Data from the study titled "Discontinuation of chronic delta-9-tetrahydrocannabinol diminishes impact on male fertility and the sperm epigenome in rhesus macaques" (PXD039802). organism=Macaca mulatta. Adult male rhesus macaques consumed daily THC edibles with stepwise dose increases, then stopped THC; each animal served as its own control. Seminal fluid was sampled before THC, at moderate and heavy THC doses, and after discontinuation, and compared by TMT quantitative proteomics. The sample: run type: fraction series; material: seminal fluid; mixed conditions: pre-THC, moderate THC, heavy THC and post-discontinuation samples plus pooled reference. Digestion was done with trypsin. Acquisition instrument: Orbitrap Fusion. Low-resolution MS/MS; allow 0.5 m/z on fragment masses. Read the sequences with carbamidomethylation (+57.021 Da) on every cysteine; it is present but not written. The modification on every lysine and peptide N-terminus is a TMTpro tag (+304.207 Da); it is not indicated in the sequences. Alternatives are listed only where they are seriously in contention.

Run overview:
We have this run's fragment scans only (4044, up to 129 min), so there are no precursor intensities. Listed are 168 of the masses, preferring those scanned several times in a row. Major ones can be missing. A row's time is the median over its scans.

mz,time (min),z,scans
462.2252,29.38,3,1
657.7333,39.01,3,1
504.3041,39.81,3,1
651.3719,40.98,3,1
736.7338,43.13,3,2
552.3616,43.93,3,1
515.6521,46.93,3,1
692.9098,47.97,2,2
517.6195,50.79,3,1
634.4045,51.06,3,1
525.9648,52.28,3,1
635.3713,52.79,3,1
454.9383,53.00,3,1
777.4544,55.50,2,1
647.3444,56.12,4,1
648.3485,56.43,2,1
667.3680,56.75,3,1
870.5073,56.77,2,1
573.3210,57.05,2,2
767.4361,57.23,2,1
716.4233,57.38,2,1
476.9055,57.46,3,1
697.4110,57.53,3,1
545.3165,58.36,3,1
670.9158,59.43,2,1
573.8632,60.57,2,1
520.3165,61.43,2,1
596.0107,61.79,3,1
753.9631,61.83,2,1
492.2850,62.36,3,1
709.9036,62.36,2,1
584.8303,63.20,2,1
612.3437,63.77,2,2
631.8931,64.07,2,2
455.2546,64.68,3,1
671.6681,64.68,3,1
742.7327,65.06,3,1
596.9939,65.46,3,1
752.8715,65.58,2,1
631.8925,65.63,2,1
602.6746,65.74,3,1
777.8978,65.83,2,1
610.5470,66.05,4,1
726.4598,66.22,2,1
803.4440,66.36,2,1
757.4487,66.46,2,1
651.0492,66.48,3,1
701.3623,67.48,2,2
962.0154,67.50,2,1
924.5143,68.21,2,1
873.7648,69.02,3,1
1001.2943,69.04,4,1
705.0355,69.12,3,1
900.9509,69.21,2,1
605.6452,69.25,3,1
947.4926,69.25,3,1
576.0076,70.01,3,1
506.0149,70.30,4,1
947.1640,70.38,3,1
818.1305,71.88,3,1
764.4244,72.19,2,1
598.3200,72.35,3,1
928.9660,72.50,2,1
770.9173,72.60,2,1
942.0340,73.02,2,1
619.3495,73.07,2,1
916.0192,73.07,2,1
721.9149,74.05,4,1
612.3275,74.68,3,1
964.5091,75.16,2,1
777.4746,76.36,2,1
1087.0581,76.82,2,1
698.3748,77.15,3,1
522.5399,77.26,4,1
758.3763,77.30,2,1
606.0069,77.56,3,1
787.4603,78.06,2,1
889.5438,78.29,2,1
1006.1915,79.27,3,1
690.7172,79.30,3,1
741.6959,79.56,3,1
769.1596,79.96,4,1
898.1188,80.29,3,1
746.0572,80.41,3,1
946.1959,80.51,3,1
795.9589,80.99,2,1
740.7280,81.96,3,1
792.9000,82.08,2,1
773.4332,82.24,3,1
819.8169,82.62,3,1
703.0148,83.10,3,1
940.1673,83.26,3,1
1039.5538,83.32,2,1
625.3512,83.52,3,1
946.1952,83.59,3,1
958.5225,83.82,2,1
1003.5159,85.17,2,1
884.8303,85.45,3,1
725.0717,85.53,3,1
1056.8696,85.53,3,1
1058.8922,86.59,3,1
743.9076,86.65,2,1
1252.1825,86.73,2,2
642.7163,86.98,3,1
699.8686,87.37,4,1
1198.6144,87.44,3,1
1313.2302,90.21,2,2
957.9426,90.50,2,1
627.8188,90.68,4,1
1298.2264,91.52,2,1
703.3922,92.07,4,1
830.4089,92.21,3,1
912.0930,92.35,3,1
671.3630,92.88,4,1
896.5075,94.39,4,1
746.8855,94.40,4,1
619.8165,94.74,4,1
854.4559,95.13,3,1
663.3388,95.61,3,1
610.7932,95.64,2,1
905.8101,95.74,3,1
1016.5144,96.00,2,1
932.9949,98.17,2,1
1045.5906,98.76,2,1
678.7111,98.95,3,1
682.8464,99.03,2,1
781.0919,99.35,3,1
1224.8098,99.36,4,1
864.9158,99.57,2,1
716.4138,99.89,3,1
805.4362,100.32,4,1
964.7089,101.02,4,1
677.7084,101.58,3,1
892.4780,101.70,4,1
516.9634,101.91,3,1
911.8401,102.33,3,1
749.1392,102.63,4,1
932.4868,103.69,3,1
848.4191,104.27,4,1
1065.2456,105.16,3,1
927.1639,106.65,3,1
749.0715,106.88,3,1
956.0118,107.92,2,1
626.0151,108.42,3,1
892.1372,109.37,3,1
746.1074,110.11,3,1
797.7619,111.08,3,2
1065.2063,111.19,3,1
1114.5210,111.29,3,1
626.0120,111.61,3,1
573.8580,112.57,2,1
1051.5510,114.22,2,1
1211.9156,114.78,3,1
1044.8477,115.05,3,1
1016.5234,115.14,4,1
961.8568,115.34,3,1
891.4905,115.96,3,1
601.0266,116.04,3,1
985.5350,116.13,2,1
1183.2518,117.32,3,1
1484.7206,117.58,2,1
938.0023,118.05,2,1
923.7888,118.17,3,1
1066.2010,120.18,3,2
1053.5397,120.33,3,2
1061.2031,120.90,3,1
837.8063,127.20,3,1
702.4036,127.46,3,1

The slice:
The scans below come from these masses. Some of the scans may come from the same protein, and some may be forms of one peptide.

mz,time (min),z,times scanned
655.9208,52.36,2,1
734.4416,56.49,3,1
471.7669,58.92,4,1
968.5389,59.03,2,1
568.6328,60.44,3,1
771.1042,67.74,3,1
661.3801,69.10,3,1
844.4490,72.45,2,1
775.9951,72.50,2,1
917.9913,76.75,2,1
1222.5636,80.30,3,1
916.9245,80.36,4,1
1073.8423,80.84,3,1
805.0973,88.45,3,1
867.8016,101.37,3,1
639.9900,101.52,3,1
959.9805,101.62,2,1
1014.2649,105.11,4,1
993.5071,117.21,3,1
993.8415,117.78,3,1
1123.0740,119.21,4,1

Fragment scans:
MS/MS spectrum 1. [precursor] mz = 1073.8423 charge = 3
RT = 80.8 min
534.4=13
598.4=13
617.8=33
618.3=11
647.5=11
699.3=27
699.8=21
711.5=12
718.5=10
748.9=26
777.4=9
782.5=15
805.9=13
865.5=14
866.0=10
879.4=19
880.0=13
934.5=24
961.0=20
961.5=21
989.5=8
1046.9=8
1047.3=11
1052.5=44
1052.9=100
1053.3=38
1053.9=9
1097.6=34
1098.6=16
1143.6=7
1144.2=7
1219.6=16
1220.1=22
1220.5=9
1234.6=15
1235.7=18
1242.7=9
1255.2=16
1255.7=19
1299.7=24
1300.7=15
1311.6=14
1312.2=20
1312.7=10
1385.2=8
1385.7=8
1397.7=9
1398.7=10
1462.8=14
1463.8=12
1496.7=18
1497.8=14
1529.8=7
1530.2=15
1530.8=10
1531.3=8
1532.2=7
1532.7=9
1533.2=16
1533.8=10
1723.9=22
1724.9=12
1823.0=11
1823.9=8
Explained peaks: 598.4: y2; 711.5: y3; 782.5: y4; 1242.7: y8; 1299.7: y9; 1462.8: y10; 1723.9: y13; 1823.0: y14; 1143.6: y17++; 718.5: b3; 934.5: b5; 1097.6: b6; 1234.6: b7; 617.8: b7++; 1397.7: b8; 699.3: b8++; 1496.7: b9; 748.9: b9++; 879.4: b12++; 961.0: b13++; 989.5: b14++; 1219.6: b18++; 1255.2: b19++; 1311.6: b20++; 1385.2: b21++; 777.4: b10++ or a4; 1098.6: b6 13C; 1300.7: y9 13C; 1398.7: b8 13C; 1463.8: y10 13C; 1497.8: b9 13C; 1724.9: y13 13C; 1823.9: y14 13C
Sequence: YYSSEYHYVGGFYGGCNEALM[+15.9949]K
Probability: 0.99

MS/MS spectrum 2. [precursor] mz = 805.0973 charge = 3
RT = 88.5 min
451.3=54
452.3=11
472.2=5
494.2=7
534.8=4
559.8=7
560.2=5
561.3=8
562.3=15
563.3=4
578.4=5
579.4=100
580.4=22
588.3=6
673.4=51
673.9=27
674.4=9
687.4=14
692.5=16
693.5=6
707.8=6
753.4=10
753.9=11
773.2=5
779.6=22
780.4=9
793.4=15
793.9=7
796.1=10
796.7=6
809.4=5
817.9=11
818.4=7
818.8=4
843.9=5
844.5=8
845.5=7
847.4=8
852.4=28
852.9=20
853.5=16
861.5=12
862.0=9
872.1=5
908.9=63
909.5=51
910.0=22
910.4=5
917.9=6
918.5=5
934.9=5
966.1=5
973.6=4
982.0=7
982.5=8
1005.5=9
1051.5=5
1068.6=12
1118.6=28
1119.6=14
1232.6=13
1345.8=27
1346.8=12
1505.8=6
Explained peaks: 451.3: y1; 579.4: y2; 692.5: y3; 779.6: y4; 1068.6: y6; 534.8: y6++; 588.3: b3; 687.4: b4; 847.4: b5; 1005.5: b7; 1118.6: b8; 559.8: b8++; 1232.6: b9; 1345.8: b10; 673.4: b10++; 1505.8: b11; 753.4: b11++; 817.9: b12++; 861.5: b13++; 917.9: b14++; 982.0: b15++; 561.3: y2-H2O; 562.3: y2-NH3; 1051.5: y6-NH3; 852.4: b13-H2O++; 908.9: b14-H2O++; 452.3: y1 13C; 563.3: y2-NH3 13C; 580.4: y2 13C; 693.5: y3 13C; 780.4: y4 13C; 1119.6: b8 13C; 1346.8: b10 13C
Sequence: PGEVCSALNLCESLQK
Probability: 0.99

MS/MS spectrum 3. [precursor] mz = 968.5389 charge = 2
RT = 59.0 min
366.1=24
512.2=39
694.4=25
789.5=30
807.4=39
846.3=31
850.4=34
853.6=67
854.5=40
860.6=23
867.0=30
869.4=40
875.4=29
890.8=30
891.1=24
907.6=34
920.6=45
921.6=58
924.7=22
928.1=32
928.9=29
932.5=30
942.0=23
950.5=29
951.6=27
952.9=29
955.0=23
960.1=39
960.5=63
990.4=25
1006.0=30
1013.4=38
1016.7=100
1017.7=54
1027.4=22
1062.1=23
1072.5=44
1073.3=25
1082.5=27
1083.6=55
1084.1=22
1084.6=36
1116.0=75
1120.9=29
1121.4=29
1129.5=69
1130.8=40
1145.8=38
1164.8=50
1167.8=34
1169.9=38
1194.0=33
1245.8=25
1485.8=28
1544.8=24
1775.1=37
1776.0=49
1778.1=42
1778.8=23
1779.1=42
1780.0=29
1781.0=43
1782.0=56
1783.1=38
Explained peaks: 853.6: y5; 1016.7: y6; 1129.5: y7; 1544.8: y11; 694.4: b4; 807.4: b5; 920.6: b6; 1083.6: b7; 1485.8: b11; 789.5: b5-H2O; 854.5: y5 13C; 1017.7: y6 13C
Sequence: SSQSLLYSSNNK
Probability: 0.99

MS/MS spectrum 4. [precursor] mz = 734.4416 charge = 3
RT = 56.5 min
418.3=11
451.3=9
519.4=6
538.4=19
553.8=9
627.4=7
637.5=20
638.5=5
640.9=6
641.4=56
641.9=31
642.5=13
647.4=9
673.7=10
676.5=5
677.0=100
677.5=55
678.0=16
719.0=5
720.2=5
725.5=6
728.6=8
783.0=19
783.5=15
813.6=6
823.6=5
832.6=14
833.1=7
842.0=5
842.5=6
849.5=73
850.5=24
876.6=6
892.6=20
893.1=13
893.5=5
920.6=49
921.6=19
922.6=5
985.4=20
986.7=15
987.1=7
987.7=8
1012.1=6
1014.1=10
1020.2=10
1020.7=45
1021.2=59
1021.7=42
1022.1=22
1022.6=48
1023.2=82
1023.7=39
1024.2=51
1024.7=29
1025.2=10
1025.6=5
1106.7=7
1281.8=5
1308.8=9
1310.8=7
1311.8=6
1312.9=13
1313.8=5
Explained peaks: 451.3: y1; 538.4: y2; 637.5: y3; 823.6: y5; 920.6: y6; 677.0: y7++; 813.6: y10++; 842.0: y11++; 892.6: y12++; 418.3: b1; 519.4: b2; 647.4: b4; 849.5: b6; 1281.8: b7; 641.4: b7++; 783.0: b10++; 832.6: b11++; 725.5: y8-H2O++; 728.6: precursor-H2O+++; 638.5: y3 13C; 850.5: b6 13C; 921.6: y6 13C
Sequence: LTGASDKPGEVSK
Probability: 0.99

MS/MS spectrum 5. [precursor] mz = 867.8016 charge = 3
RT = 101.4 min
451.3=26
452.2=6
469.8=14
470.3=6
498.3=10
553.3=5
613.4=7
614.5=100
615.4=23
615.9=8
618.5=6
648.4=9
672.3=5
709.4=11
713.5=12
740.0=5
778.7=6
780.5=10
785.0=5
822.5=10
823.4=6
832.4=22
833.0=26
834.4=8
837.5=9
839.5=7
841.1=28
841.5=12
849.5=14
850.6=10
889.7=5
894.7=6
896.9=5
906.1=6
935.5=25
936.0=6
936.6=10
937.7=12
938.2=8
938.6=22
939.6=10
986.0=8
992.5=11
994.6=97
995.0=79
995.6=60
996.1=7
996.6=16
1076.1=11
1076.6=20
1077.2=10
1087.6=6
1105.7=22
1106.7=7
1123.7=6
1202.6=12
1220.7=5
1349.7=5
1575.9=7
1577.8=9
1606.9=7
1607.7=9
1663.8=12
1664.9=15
Explained peaks: 451.3: y1; 614.5: y2; 713.5: y3; 841.5: y4; 938.6: y5; 469.8: y5++; 995.6: y6; 498.3: y6++; 1123.7: y7; 834.4: y12++; 709.4: b3; 822.5: b4; 935.5: b5; 992.5: b6; 1105.7: b7; 1220.7: b8; 1349.7: b9; 1606.9: b11; 1663.8: b12; 832.4: b12++; 994.6: b15++; 1076.1: b16++; 938.2: y14-H2O++; 1087.6: b7-H2O; 1202.6: b8-H2O; 936.0: b14-H2O++; 452.2: y1 13C; 615.4: y2 13C; 939.6: y5 13C; 1607.7: b11 13C; 1664.9: b12 13C
Sequence: CMILIGIDEEQGPQVYK
Probability: 0.99

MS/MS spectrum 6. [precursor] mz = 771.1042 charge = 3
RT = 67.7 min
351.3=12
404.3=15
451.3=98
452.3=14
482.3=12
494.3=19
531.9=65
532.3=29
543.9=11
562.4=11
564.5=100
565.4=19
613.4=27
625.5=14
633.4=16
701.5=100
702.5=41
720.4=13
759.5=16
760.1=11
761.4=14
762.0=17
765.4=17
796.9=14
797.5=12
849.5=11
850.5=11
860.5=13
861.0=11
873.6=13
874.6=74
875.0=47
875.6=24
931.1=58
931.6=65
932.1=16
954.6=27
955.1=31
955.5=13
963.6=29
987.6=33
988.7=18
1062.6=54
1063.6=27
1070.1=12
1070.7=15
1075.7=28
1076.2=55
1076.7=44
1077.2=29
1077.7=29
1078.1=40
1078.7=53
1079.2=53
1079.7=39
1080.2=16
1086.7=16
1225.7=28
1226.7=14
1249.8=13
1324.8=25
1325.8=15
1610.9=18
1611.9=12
Explained peaks: 451.3: y1; 564.5: y2; 701.5: y3; 351.3: y3++; 873.6: y5; 987.6: y6; 494.3: y6++; 1086.7: y7; 543.9: y7++; 1249.8: y8; 625.5: y8++; 954.6: y15++; 404.3: b1; 562.4: b3; 633.4: b4; 849.5: b6; 963.6: b7; 1062.6: b8; 531.9: b8++; 1225.7: b9; 613.4: b9++; 1324.8: b10; 1610.9: b13; 874.6: b14++; 931.1: b15++; 761.4: b12-H2O++; 765.4: precursor-H2O+++; 452.3: y1 13C; 565.4: y2 13C; 702.5: y3 13C; 988.7: y6 13C; 1063.6: b8 13C; 1226.7: b9 13C; 1325.8: b10 13C; 1611.9: b13 13C
Sequence: VGTASENVYVNTAHLK
Probability: 0.99

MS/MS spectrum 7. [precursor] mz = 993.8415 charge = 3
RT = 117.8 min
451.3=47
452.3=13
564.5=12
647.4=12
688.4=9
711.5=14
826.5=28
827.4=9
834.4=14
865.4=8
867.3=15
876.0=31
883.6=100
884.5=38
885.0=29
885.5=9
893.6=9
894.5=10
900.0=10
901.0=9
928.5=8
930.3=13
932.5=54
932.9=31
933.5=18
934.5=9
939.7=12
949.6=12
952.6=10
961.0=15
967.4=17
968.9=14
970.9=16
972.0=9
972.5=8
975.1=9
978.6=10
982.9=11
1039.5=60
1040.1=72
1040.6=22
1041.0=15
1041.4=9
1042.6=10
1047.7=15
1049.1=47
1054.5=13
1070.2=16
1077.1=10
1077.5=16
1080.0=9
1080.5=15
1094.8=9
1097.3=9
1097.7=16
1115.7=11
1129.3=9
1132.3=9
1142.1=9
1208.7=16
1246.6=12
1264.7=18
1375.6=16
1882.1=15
Explained peaks: 451.3: y1; 564.5: y2; 711.5: y3; 826.5: y4; 883.6: y5; 1097.7: y7; 867.3: y12++; 932.5: y13++; 952.6: b6; 1246.6: b8; 1375.6: b9; 834.4: b11++; 885.0: b12++; 1077.5: b16++; 1264.7: b19++; 865.4: y5-H2O; 978.6: y6-H2O; 876.0: b12-H2O++; 1039.5: b15-H2O++; 452.3: y1 13C; 827.4: y4 13C; 884.5: y5 13C
Sequence: SWTATTYMEYETLTLGDM[+15.9949]IK isolated at M+1
Probability: 0.99

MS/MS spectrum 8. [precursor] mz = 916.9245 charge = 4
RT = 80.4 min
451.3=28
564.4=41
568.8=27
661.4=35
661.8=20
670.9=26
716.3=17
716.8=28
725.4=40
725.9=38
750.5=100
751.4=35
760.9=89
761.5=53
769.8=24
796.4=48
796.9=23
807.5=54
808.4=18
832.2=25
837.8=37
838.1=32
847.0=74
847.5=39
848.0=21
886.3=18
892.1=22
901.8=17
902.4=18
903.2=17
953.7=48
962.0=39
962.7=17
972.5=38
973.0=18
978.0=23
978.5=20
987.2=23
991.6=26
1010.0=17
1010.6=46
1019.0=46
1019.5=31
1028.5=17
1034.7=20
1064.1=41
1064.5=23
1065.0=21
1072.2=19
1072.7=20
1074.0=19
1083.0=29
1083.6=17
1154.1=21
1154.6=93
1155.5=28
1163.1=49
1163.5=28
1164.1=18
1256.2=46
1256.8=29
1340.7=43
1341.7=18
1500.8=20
Explained peaks: 451.3: y1; 661.4: y8++; 725.4: y9++; 760.9: y10++; 796.4: y11++; 847.0: y12++; 962.0: y14++; 1019.0: y15++; 1083.0: y16++; 1163.1: y17++; 1256.2: y18++; 837.8: y18+++; 972.5: y22+++; 1034.7: y23+++; 564.4: b2; 750.5: b3; 807.5: b4; 991.6: b6; 1154.6: b7; 1340.7: b8; 670.9: b8++; 1500.8: b9; 987.2: b13++; 902.4: y13-H2O++; 1010.0: y15-H2O++; 1074.0: y16-H2O++; 1154.1: y17-H2O++; 978.0: b13-H2O++; 1064.1: b15-H2O++; 1028.5: b14-H2O++ or y23-H2O+++; 751.4: b3 13C; 808.4: b4 13C; 1155.5: b7 13C; 1341.7: b8 13C
Sequence: CVWGPSYWCQNTETAAQCNAVEHCK
Probability: 0.99

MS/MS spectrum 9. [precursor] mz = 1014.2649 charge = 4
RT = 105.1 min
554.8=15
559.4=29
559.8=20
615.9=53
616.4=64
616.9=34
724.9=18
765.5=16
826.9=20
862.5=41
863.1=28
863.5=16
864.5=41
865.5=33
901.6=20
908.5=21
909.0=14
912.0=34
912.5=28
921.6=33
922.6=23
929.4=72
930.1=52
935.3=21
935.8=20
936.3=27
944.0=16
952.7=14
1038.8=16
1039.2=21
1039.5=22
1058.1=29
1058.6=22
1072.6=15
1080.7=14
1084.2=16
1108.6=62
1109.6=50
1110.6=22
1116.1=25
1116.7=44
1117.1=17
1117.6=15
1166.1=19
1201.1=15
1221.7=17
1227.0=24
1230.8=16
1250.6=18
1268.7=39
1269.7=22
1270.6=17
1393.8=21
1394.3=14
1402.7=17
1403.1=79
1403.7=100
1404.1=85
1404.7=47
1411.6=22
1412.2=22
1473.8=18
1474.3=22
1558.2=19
Explained peaks: 909.0: y12++; 1116.7: y16++; 1166.1: y17++; 908.5: b7; 1108.6: b9; 1221.7: b10; 912.0: b16++; 1084.2: b19++
Sequence: VVYGGGAAEISCALAVSQEADKCPTLEQ[+0.9840]YAMR
Probability: 0.70

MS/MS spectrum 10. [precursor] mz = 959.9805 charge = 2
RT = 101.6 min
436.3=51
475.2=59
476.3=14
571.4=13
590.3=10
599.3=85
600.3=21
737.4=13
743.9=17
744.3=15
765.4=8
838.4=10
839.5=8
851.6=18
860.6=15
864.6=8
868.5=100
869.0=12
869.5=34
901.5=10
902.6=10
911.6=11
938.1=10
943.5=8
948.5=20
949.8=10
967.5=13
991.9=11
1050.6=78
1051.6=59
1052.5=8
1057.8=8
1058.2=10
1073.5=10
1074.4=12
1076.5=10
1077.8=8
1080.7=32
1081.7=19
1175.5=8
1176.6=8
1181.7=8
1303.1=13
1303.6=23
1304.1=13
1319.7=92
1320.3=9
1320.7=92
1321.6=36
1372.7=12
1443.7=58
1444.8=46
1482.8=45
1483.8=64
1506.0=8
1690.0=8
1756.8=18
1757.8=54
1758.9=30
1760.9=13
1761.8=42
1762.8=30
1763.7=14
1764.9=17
Explained peaks: 475.2: y3; 590.3: y4; 737.4: y5; 838.4: y6; 1050.6: y8; 1319.7: y11; 1482.8: y12; 436.3: b1; 599.3: b2; 868.5: b5; 967.5: b6; 1080.7: b7; 1181.7: b8; 1443.7: b10; 571.4: a2; 600.3: b2 13C; 1051.6: y8 13C; 1081.7: b7 13C; 1444.8: b10 13C
Sequence: MYPGDVITFDNWR isolated at M+1
Probability: 0.99

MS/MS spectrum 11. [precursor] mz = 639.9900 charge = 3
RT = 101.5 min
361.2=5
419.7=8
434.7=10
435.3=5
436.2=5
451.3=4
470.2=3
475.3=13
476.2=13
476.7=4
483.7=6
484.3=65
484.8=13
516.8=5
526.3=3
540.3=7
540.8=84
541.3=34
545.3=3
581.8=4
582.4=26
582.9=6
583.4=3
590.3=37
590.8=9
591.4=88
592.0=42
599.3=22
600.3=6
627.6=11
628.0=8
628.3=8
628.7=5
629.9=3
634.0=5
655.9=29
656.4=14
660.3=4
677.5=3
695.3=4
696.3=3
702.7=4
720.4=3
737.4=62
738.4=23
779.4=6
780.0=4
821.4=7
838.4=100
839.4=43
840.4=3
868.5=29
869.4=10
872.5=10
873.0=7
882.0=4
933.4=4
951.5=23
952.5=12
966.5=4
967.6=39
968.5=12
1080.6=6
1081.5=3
Explained peaks: 361.2: y2; 475.3: y3; 590.3: y4; 737.4: y5; 838.4: y6; 419.7: y6++; 951.5: y7; 660.3: y11++; 599.3: b2; 868.5: b5; 434.7: b5++; 967.6: b6; 484.3: b6++; 1080.6: b7; 540.8: b7++; 591.4: b8++; 779.4: b11++; 872.5: b12++; 720.4: y5-NH3; 821.4: y6-NH3; 655.9: b9-H2O++; 582.4: b8-H2O++ or b2-NH3; 600.3: b2 13C; 738.4: y5 13C; 839.4: y6 13C; 869.4: b5 13C; 952.5: y7 13C; 968.5: b6 13C; 1081.5: b7 13C
Sequence: MYPGDVITFDNWR
Probability: 0.99

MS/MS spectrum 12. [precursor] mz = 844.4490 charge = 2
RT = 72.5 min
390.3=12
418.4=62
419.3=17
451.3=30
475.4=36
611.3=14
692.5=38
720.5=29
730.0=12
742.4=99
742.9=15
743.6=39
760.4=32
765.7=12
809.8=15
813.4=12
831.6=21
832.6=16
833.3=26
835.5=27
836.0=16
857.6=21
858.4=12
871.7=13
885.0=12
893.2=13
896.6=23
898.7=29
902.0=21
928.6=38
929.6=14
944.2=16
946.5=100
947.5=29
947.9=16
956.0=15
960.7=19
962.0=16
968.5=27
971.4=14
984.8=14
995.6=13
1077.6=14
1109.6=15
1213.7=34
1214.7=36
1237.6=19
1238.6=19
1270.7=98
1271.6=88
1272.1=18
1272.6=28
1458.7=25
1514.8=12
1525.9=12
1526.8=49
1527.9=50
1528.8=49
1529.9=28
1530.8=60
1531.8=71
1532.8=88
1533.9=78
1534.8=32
Explained peaks: 451.3: y1; 742.4: y3; 857.6: y4; 928.6: y5; 1213.7: y8; 1270.7: y9; 418.4: b1; 475.4: b2; 760.4: b5; 831.6: b6; 946.5: b7; 1077.6: b8; 1237.6: b9; 813.4: b6-H2O; 390.3: a1; 611.3: y2 or b4-H2O; 835.5: precursor-H2O++; 419.3: b1 13C; 858.4: y4 13C; 929.6: y5 13C; 947.5: b7 13C; 1271.6: y9 13C
Sequence: LGPGMADMCK
Probability: 0.99

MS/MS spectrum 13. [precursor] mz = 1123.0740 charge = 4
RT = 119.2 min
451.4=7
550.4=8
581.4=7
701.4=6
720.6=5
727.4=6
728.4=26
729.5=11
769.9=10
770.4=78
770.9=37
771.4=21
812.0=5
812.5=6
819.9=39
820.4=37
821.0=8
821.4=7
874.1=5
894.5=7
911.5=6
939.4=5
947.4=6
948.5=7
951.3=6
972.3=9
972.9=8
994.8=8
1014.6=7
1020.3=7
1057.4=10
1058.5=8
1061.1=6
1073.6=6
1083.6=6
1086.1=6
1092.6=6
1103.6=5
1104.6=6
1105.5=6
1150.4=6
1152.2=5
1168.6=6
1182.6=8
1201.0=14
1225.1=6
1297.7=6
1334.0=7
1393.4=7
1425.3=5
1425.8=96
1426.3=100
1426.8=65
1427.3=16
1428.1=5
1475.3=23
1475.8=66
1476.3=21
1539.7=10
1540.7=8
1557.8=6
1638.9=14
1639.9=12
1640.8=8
Explained peaks: 451.4: y1; 550.4: y2; 720.6: y4; 1168.6: y18++; 1334.0: y21++; 1425.8: y23++; 1475.3: y24++; 581.4: b2; 728.4: b3; 1182.6: b7; 1539.7: b11; 770.4: b11++; 1638.9: b12; 819.9: b12++; 729.5: b3 13C; 1540.7: b11 13C; 1639.9: b12 13C
Sequence: EFFPLDESGNVVPSDTNILDTWAAMEELVDEGLVK isolated at M+1
Probability: 0.75
Next best: EFFPLDESGNVVPSDTN[+0.9840]ILDTWAAMEELVDEGLVK (0.10)
The 1 Da shift has two readings: isotope or deamidation.

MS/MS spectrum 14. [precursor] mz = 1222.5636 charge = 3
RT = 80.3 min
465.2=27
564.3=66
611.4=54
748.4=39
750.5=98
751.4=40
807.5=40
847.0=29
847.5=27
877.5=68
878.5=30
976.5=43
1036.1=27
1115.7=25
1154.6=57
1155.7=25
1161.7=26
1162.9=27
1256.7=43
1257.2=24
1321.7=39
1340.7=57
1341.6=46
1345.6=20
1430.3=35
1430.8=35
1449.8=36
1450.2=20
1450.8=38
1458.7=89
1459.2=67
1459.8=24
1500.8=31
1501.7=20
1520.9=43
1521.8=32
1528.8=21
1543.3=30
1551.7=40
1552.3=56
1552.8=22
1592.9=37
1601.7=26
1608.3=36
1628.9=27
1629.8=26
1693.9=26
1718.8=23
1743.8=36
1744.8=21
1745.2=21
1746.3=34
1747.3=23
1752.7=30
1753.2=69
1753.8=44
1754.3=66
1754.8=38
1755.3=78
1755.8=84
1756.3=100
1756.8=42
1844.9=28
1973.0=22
Compared with scan 8, the neutral mass is about 1.00 Da heavier. Recurring here: that scan's b2, b3, b4, b7, b8, b9 and y12++.
Explained peaks: 611.4: y2; 748.4: y3; 877.5: y4; 976.5: y5; 1161.7: y7; 1321.7: y8; 1450.8: y9; 1592.9: y11; 1693.9: y12; 847.5: y12++; 1256.7: y18++; 1430.3: y21++; 1458.7: y22++; 1551.7: y23++; 465.2: b1; 564.3: b2; 750.5: b3; 807.5: b4; 1154.6: b7; 1340.7: b8; 1500.8: b9; 1628.9: b10; 1973.0: b13; 1345.6: b20++; 1608.3: b24++; 751.4: b3 13C; 878.5: y4 13C; 1155.7: b7 13C; 1341.6: b8 13C; 1501.7: b9 13C; 1629.8: b10 13C
Sequence: CVWGPSYWCQNTETAAQ[+0.9840]CNAVEHCK
Probability: 0.55
Next best: CVWGPSYWCQN[+0.9840]TETAAQCNAVEHCK (0.15); CVWGPSYWCQ[+0.9840]NTETAAQCNAVEHCK (0.15)
These differ only in where the modification sits.

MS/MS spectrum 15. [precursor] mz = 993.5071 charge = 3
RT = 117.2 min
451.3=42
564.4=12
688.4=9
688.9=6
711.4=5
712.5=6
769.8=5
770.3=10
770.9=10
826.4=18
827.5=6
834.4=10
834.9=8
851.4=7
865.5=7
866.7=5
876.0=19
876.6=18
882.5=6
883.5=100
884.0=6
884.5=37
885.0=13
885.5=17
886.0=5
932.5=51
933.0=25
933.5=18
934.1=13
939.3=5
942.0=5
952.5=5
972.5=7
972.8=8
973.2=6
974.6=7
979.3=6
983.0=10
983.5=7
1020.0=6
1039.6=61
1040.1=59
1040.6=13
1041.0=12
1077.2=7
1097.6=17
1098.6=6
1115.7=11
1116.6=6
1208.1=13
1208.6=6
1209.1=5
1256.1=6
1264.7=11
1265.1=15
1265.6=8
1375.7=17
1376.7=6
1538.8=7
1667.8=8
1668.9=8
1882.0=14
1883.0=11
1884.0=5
Explained peaks: 451.3: y1; 564.4: y2; 711.4: y3; 826.4: y4; 883.5: y5; 1097.6: y7; 932.5: y13++; 851.4: b5; 952.5: b6; 1375.7: b9; 688.4: b9++; 1538.8: b10; 770.3: b10++; 1667.8: b11; 834.4: b11++; 885.0: b12++; 1882.0: b13; 1077.2: b16++; 1208.1: b18++; 1264.7: b19++; 865.5: y5-H2O; 876.0: b12-H2O++; 983.0: b14-H2O++; 1039.6: b15-H2O++; 827.5: y4 13C; 1098.6: y7 13C; 1376.7: b9 13C; 1668.9: b11 13C; 1883.0: b13 13C
Sequence: SWTATTYMEYETLTLGDM[+15.9949]IK
Probability: 0.99

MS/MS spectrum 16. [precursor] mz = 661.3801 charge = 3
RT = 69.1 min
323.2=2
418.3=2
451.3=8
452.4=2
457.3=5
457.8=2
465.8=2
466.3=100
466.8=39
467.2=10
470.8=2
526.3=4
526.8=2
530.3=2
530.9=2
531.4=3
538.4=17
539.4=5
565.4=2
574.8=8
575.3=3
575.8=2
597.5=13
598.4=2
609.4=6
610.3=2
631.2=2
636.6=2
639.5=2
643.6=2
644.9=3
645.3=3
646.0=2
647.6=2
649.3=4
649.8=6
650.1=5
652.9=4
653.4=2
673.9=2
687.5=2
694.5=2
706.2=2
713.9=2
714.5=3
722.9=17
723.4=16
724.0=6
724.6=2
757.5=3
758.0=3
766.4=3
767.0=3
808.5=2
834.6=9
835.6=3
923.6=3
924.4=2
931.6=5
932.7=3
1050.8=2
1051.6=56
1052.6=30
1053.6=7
Explained peaks: 451.3: y1; 538.4: y2; 609.4: y3; 834.6: y5; 931.6: y6; 466.3: y6++; 644.9: y9++; 531.4: b2; 694.5: b3; 808.5: b4; 923.6: b5; 1051.6: b6; 526.3: b6++; 574.8: b7++; 687.5: b9++; 722.9: b10++; 452.4: y1 13C; 539.4: y2 13C; 610.3: y3 13C; 835.6: y5 13C; 924.4: b5 13C; 932.7: y6 13C; 1052.6: b6 13C
Sequence: LLYNDQPPQASK
Probability: 0.99

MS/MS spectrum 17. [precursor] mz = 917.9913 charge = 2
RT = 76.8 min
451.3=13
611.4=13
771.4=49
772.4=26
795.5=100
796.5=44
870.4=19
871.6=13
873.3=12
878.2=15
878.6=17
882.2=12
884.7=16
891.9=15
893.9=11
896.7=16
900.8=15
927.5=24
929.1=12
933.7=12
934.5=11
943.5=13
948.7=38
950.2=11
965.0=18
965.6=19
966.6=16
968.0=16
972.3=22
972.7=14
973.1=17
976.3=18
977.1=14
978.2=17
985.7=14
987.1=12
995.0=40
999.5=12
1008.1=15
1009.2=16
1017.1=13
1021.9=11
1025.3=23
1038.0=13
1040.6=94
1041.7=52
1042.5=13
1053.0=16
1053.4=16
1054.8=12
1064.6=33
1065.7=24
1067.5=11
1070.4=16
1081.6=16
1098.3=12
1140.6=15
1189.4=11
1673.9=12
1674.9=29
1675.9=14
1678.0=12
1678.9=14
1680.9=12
Explained peaks: 451.3: y1; 611.4: y2; 795.5: y4; 965.6: y6; 1064.6: y7; 771.4: b4; 870.4: b5; 927.5: b6; 1040.6: b7; 772.4: b4 13C; 796.5: y4 13C; 871.6: b5 13C; 1041.7: b7 13C; 1065.7: y7 13C
Sequence: GMYDVGLPSCK
Probability: 0.99

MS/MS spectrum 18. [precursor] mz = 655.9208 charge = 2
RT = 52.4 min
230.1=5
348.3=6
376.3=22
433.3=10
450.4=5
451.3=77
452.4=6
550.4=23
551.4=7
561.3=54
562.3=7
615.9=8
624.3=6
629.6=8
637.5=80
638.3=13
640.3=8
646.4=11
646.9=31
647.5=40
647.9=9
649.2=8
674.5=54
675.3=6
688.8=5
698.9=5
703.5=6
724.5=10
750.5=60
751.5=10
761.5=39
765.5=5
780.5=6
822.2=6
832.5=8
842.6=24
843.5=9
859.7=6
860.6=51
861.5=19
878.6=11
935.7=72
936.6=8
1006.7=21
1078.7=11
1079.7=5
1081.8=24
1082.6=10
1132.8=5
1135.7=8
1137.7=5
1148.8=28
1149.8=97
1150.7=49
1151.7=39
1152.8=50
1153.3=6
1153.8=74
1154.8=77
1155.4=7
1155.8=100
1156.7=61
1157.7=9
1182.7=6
Explained peaks: 451.3: y1; 550.4: y2; 637.5: y3; 750.5: y4; 878.6: y5; 935.7: y6; 376.3: b1; 433.3: b2; 561.3: b3; 674.5: b4; 761.5: b5; 860.6: b6; 842.6: b6-H2O; 348.3: a1; 832.5: a6; 646.9: precursor-H2O++; 452.4: y1 13C; 551.4: y2 13C; 562.3: b3 13C; 638.3: y3 13C; 675.3: b4 13C; 751.5: y4 13C; 861.5: b6 13C; 936.6: y6 13C
Sequence: AGQLSVK
Probability: 0.99

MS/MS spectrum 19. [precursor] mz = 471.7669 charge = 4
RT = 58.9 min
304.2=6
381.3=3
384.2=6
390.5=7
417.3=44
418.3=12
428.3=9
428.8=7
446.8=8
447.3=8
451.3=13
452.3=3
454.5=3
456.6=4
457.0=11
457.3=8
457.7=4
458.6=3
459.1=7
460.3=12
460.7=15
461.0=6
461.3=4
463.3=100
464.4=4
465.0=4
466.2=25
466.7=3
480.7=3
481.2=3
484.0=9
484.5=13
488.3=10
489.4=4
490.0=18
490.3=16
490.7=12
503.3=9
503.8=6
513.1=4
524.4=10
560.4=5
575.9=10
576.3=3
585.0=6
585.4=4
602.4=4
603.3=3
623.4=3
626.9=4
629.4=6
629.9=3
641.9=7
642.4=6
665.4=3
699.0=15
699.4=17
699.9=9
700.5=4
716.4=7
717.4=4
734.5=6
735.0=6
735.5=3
Explained peaks: 304.2: y2; 417.3: y3; 488.3: y4; 602.4: y5; 716.4: y6; 503.3: b6++; 699.0: b9++; 575.9: b7-H2O++; 490.0: y12+++ or b10+++; 489.4: y4 13C; 717.4: y6 13C
Sequence: LHTVHLYNNALER
Probability: 0.99

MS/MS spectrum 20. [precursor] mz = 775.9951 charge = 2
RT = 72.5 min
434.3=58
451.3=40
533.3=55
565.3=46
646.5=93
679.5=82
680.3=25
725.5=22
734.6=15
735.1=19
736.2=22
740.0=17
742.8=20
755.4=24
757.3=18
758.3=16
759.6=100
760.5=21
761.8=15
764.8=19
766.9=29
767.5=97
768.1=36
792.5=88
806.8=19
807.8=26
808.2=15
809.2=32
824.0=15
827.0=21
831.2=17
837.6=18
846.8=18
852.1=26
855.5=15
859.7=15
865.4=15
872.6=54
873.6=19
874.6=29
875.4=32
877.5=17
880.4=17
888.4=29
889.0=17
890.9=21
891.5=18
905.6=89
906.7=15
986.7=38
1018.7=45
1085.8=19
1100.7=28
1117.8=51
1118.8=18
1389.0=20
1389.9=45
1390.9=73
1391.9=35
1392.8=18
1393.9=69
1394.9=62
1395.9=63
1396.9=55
Explained peaks: 451.3: y1; 565.3: y2; 679.5: y3; 792.5: y4; 905.6: y5; 1018.7: y6; 1117.8: y7; 434.3: b1; 533.3: b2; 646.5: b3; 759.6: b4; 872.6: b5; 986.7: b6; 1100.7: b7; 766.9: precursor-H2O++; 680.3: y3 13C; 760.5: b4 13C; 873.6: b5 13C; 906.7: y5 13C; 1118.8: y7 13C
Sequence: EVIILNNK
Probability: 0.99

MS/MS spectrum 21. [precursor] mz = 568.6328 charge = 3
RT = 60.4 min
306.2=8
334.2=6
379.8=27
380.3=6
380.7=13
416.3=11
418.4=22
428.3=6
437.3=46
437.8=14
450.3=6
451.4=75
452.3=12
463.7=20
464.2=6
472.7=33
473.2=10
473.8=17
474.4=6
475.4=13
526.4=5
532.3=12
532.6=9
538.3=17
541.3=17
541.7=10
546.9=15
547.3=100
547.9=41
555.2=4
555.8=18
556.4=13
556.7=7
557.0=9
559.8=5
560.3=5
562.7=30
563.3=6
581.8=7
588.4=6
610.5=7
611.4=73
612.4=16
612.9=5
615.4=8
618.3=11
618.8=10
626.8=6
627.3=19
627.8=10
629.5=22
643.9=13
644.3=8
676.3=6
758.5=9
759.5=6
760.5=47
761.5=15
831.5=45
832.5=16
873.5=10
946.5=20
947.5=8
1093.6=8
Relative to scan 12, the neutral mass is about 15.99 Da heavier. The peaks in common include scan 12's b1, b2, b5, b6, b7 and y1. Moved by the same mass: scan 12's b8 to 1093.6, y3 to 758.5, y4 to 873.5.
Explained peaks: 451.4: y1; 611.4: y2; 306.2: y2++; 758.5: y3; 379.8: y3++; 873.5: y4; 437.3: y4++; 472.7: y5++; 615.4: y8++; 643.9: y9++; 418.4: b1; 475.4: b2; 629.5: b4; 760.5: b5; 831.5: b6; 416.3: b6++; 946.5: b7; 1093.6: b8; 547.3: b8++; 627.3: b9++; 463.7: y5-H2O++; 618.3: b9-H2O++; 538.3: y6++ or b8-H2O++; 562.7: precursor-H2O+++; 452.3: y1 13C; 612.4: y2 13C; 761.5: b5 13C; 832.5: b6 13C; 947.5: b7 13C
Sequence: LGPGMADM[+15.9949]CK
Probability: 0.99

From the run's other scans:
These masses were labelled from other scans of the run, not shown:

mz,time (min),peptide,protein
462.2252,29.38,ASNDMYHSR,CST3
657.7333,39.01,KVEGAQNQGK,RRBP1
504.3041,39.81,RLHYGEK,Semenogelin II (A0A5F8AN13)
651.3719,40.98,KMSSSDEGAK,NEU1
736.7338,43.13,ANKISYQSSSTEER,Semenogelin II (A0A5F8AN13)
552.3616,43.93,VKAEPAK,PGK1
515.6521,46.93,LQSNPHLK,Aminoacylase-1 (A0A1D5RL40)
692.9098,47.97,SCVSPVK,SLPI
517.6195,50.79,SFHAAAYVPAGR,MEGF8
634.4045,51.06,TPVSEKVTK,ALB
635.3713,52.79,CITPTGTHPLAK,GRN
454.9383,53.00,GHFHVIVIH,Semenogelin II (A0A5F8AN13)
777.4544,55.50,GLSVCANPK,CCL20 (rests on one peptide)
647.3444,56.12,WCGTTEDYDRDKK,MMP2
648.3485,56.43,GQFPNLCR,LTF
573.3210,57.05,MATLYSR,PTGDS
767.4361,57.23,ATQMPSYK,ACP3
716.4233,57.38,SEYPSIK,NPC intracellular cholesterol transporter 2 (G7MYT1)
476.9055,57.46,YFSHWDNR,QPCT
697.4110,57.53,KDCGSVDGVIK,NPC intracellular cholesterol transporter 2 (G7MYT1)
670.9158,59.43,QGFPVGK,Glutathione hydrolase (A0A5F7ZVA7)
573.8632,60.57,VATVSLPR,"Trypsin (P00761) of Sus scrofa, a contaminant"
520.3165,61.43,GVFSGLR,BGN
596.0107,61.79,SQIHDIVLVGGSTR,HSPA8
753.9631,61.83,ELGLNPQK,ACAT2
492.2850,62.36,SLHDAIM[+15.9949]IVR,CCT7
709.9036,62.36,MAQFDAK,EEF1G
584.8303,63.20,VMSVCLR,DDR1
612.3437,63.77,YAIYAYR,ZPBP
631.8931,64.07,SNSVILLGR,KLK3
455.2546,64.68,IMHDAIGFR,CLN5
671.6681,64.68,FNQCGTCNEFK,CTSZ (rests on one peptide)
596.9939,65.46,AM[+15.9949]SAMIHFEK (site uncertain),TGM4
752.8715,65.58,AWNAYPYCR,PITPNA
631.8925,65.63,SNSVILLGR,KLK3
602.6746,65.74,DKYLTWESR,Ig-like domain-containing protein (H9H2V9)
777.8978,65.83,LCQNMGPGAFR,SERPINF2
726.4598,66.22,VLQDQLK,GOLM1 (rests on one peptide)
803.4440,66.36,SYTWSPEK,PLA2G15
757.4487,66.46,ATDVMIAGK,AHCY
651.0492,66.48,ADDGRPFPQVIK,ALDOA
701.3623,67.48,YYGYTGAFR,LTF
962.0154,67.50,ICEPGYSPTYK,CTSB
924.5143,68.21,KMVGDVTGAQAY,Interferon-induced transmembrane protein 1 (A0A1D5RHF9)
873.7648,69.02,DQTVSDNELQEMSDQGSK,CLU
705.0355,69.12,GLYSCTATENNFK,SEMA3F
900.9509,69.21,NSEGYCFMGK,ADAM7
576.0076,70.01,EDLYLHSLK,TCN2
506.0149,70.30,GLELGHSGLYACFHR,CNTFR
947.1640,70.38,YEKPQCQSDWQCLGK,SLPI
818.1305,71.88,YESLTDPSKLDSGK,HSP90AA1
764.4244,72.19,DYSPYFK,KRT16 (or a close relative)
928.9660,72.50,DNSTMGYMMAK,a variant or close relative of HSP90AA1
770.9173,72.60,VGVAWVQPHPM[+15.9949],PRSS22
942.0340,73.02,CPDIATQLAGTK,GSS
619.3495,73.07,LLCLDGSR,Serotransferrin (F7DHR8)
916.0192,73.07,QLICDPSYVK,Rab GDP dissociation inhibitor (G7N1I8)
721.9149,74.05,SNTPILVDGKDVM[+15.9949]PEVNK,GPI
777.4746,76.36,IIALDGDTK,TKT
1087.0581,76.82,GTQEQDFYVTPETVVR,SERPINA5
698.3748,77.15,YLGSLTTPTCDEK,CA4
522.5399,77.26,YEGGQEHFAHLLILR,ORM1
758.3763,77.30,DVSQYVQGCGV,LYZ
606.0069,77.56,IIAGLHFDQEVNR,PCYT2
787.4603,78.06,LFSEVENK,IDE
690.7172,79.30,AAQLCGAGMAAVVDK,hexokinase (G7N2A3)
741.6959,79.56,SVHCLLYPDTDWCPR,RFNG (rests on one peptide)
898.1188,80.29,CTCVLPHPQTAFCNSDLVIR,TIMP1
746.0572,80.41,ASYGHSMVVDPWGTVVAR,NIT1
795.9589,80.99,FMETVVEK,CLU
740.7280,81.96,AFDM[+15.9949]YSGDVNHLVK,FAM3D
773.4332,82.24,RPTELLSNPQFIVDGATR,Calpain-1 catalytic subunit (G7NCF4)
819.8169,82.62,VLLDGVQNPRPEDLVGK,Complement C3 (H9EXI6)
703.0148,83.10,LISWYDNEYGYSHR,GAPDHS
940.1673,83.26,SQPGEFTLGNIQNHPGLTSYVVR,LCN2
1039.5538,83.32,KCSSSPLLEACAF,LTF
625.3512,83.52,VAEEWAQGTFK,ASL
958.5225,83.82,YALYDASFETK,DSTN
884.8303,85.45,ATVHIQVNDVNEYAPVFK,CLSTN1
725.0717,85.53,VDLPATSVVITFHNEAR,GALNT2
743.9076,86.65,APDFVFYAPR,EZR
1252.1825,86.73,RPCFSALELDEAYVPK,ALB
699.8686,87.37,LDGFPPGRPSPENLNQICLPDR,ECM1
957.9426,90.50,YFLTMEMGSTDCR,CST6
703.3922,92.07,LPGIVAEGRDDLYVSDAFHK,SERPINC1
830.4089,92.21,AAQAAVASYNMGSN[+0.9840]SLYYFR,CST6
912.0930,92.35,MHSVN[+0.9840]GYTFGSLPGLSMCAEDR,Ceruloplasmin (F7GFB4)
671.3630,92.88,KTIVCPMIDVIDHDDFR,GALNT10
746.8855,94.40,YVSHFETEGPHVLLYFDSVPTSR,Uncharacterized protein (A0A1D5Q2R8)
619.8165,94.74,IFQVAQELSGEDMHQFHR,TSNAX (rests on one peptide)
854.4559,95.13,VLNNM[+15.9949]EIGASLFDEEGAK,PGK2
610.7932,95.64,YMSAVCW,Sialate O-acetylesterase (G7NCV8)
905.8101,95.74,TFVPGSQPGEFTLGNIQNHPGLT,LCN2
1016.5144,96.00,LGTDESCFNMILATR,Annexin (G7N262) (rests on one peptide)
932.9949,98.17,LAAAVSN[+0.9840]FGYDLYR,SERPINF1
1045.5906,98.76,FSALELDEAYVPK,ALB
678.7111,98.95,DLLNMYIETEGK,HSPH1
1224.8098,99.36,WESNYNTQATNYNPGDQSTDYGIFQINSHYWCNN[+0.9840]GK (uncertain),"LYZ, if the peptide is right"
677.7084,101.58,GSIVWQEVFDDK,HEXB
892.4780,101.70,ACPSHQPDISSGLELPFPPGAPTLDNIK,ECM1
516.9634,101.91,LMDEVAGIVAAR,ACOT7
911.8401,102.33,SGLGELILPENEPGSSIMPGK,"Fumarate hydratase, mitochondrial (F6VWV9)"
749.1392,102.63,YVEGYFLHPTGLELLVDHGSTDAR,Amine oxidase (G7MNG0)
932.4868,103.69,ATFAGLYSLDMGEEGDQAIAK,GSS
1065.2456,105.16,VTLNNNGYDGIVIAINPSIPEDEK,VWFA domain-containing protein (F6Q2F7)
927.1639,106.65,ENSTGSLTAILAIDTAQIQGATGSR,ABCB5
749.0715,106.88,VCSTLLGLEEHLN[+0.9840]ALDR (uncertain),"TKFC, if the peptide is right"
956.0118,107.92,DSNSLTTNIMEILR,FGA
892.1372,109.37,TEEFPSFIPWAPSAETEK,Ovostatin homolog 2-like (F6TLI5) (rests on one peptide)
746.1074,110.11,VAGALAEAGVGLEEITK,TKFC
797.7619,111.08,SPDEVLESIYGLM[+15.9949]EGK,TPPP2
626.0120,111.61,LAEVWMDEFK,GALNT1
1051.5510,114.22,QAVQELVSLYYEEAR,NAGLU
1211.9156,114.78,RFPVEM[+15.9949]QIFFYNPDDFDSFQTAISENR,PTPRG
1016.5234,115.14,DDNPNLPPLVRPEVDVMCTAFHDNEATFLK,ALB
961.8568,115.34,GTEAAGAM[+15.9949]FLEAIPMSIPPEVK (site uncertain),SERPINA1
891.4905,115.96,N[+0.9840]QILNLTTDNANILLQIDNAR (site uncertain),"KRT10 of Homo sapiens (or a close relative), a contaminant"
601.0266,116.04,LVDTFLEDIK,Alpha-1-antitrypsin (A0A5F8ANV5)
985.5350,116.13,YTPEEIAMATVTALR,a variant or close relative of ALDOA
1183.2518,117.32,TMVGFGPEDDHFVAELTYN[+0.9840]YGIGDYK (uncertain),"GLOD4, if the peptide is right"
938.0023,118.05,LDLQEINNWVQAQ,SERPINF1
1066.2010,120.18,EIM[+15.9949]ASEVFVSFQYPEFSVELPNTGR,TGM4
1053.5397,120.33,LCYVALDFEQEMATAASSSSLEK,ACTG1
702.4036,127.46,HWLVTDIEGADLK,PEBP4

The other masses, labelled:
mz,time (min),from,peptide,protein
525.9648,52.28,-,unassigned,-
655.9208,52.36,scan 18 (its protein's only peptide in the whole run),AGQLSVK,C8G (rests on one peptide)
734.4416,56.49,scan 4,LTGASDKPGEVSK,BBOX1
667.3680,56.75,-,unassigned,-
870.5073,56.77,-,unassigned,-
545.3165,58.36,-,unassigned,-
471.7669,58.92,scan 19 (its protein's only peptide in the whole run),LHTVHLYNNALER,Podocan (G7MH64) (rests on one peptide)
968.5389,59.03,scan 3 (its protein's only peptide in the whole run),SSQSLLYSSNNK,Immunoglobulin kappa variable 4-1 (F7HU19) (rests on one peptide)
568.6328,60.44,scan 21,LGPGMADM[+15.9949]CK,Prosaposin (G7N278)
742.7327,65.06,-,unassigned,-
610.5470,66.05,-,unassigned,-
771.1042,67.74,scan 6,VGTASENVYVNTAHLK,CTSC
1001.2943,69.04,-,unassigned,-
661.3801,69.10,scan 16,LLYNDQPPQASK,DNASE2
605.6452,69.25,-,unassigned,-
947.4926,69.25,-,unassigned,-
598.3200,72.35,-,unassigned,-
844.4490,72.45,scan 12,LGPGMADMCK,Prosaposin (G7N278)
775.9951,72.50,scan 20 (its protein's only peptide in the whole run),EVIILNNK,PRSS50 (rests on one peptide)
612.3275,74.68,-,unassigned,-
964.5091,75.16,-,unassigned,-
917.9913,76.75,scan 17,GMYDVGLPSCK,UAP1
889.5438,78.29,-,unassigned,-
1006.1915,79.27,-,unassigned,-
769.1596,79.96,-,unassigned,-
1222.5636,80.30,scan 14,CVWGPSYWCQNTETAAQ[+0.9840]CNAVEHCK (uncertain),"Prosaposin (G7N278), if the peptide is right"
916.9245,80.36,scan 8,CVWGPSYWCQNTETAAQCNAVEHCK,Prosaposin (G7N278)
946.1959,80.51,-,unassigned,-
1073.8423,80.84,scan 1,YYSSEYHYVGGFYGGCNEALM[+15.9949]K,CTSC
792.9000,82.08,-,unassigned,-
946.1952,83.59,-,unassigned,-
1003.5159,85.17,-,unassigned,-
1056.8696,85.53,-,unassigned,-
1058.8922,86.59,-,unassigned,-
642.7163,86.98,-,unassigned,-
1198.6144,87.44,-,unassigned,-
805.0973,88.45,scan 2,PGEVCSALNLCESLQK,Prosaposin (G7N278)
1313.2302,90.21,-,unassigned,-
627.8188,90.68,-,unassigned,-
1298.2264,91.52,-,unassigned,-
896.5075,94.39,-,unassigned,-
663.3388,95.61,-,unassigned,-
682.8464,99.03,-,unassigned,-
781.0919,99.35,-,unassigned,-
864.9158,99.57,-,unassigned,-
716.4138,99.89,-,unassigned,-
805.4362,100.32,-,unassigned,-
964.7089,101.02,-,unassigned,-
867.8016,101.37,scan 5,CMILIGIDEEQGPQVYK,PSMA6
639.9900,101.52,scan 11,MYPGDVITFDNWR,BBOX1
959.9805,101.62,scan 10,MYPGDVITFDNWR isolated at M+1,BBOX1
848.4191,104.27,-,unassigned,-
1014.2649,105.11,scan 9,VVYGGGAAEISCALAVSQEADKCPTLEQ[+0.9840]YAMR (uncertain),"CCT5, if the peptide is right"
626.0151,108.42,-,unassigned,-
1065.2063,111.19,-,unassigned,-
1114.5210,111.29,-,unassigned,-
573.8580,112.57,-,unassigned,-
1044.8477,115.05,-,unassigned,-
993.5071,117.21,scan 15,SWTATTYMEYETLTLGDM[+15.9949]IK,CTSC
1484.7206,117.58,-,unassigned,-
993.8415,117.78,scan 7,SWTATTYMEYETLTLGDM[+15.9949]IK isolated at M+1,CTSC
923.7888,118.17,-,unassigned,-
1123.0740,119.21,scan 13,EFFPLDESGNVVPSDTNILDTWAAMEELVDEGLVK isolated at M+1 (uncertain),AKR1B1
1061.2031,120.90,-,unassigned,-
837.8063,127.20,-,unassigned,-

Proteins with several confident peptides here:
- Scans 1, 6, 7 and 15: 3 peptides of Dipeptidyl peptidase 1 (CTSC, F7H3F1). These scans cover residues 142-157, 184-203 and 340-361 of its 463 residues.
- Scans 2, 8, 12 and 21: 3 peptides of Prosaposin (EGK_19750, G7N278). These scans cover residues 128-143, 233-242 and 495-519 of its 562 residues. Scan 14 may belong here too.
- Scans 4, 10 and 11: 2 peptides of Gamma-butyrobetaine dioxygenase (BBOX1, F6YUX3). These scans cover residues 152-164 and 332-344 of its 387 residues.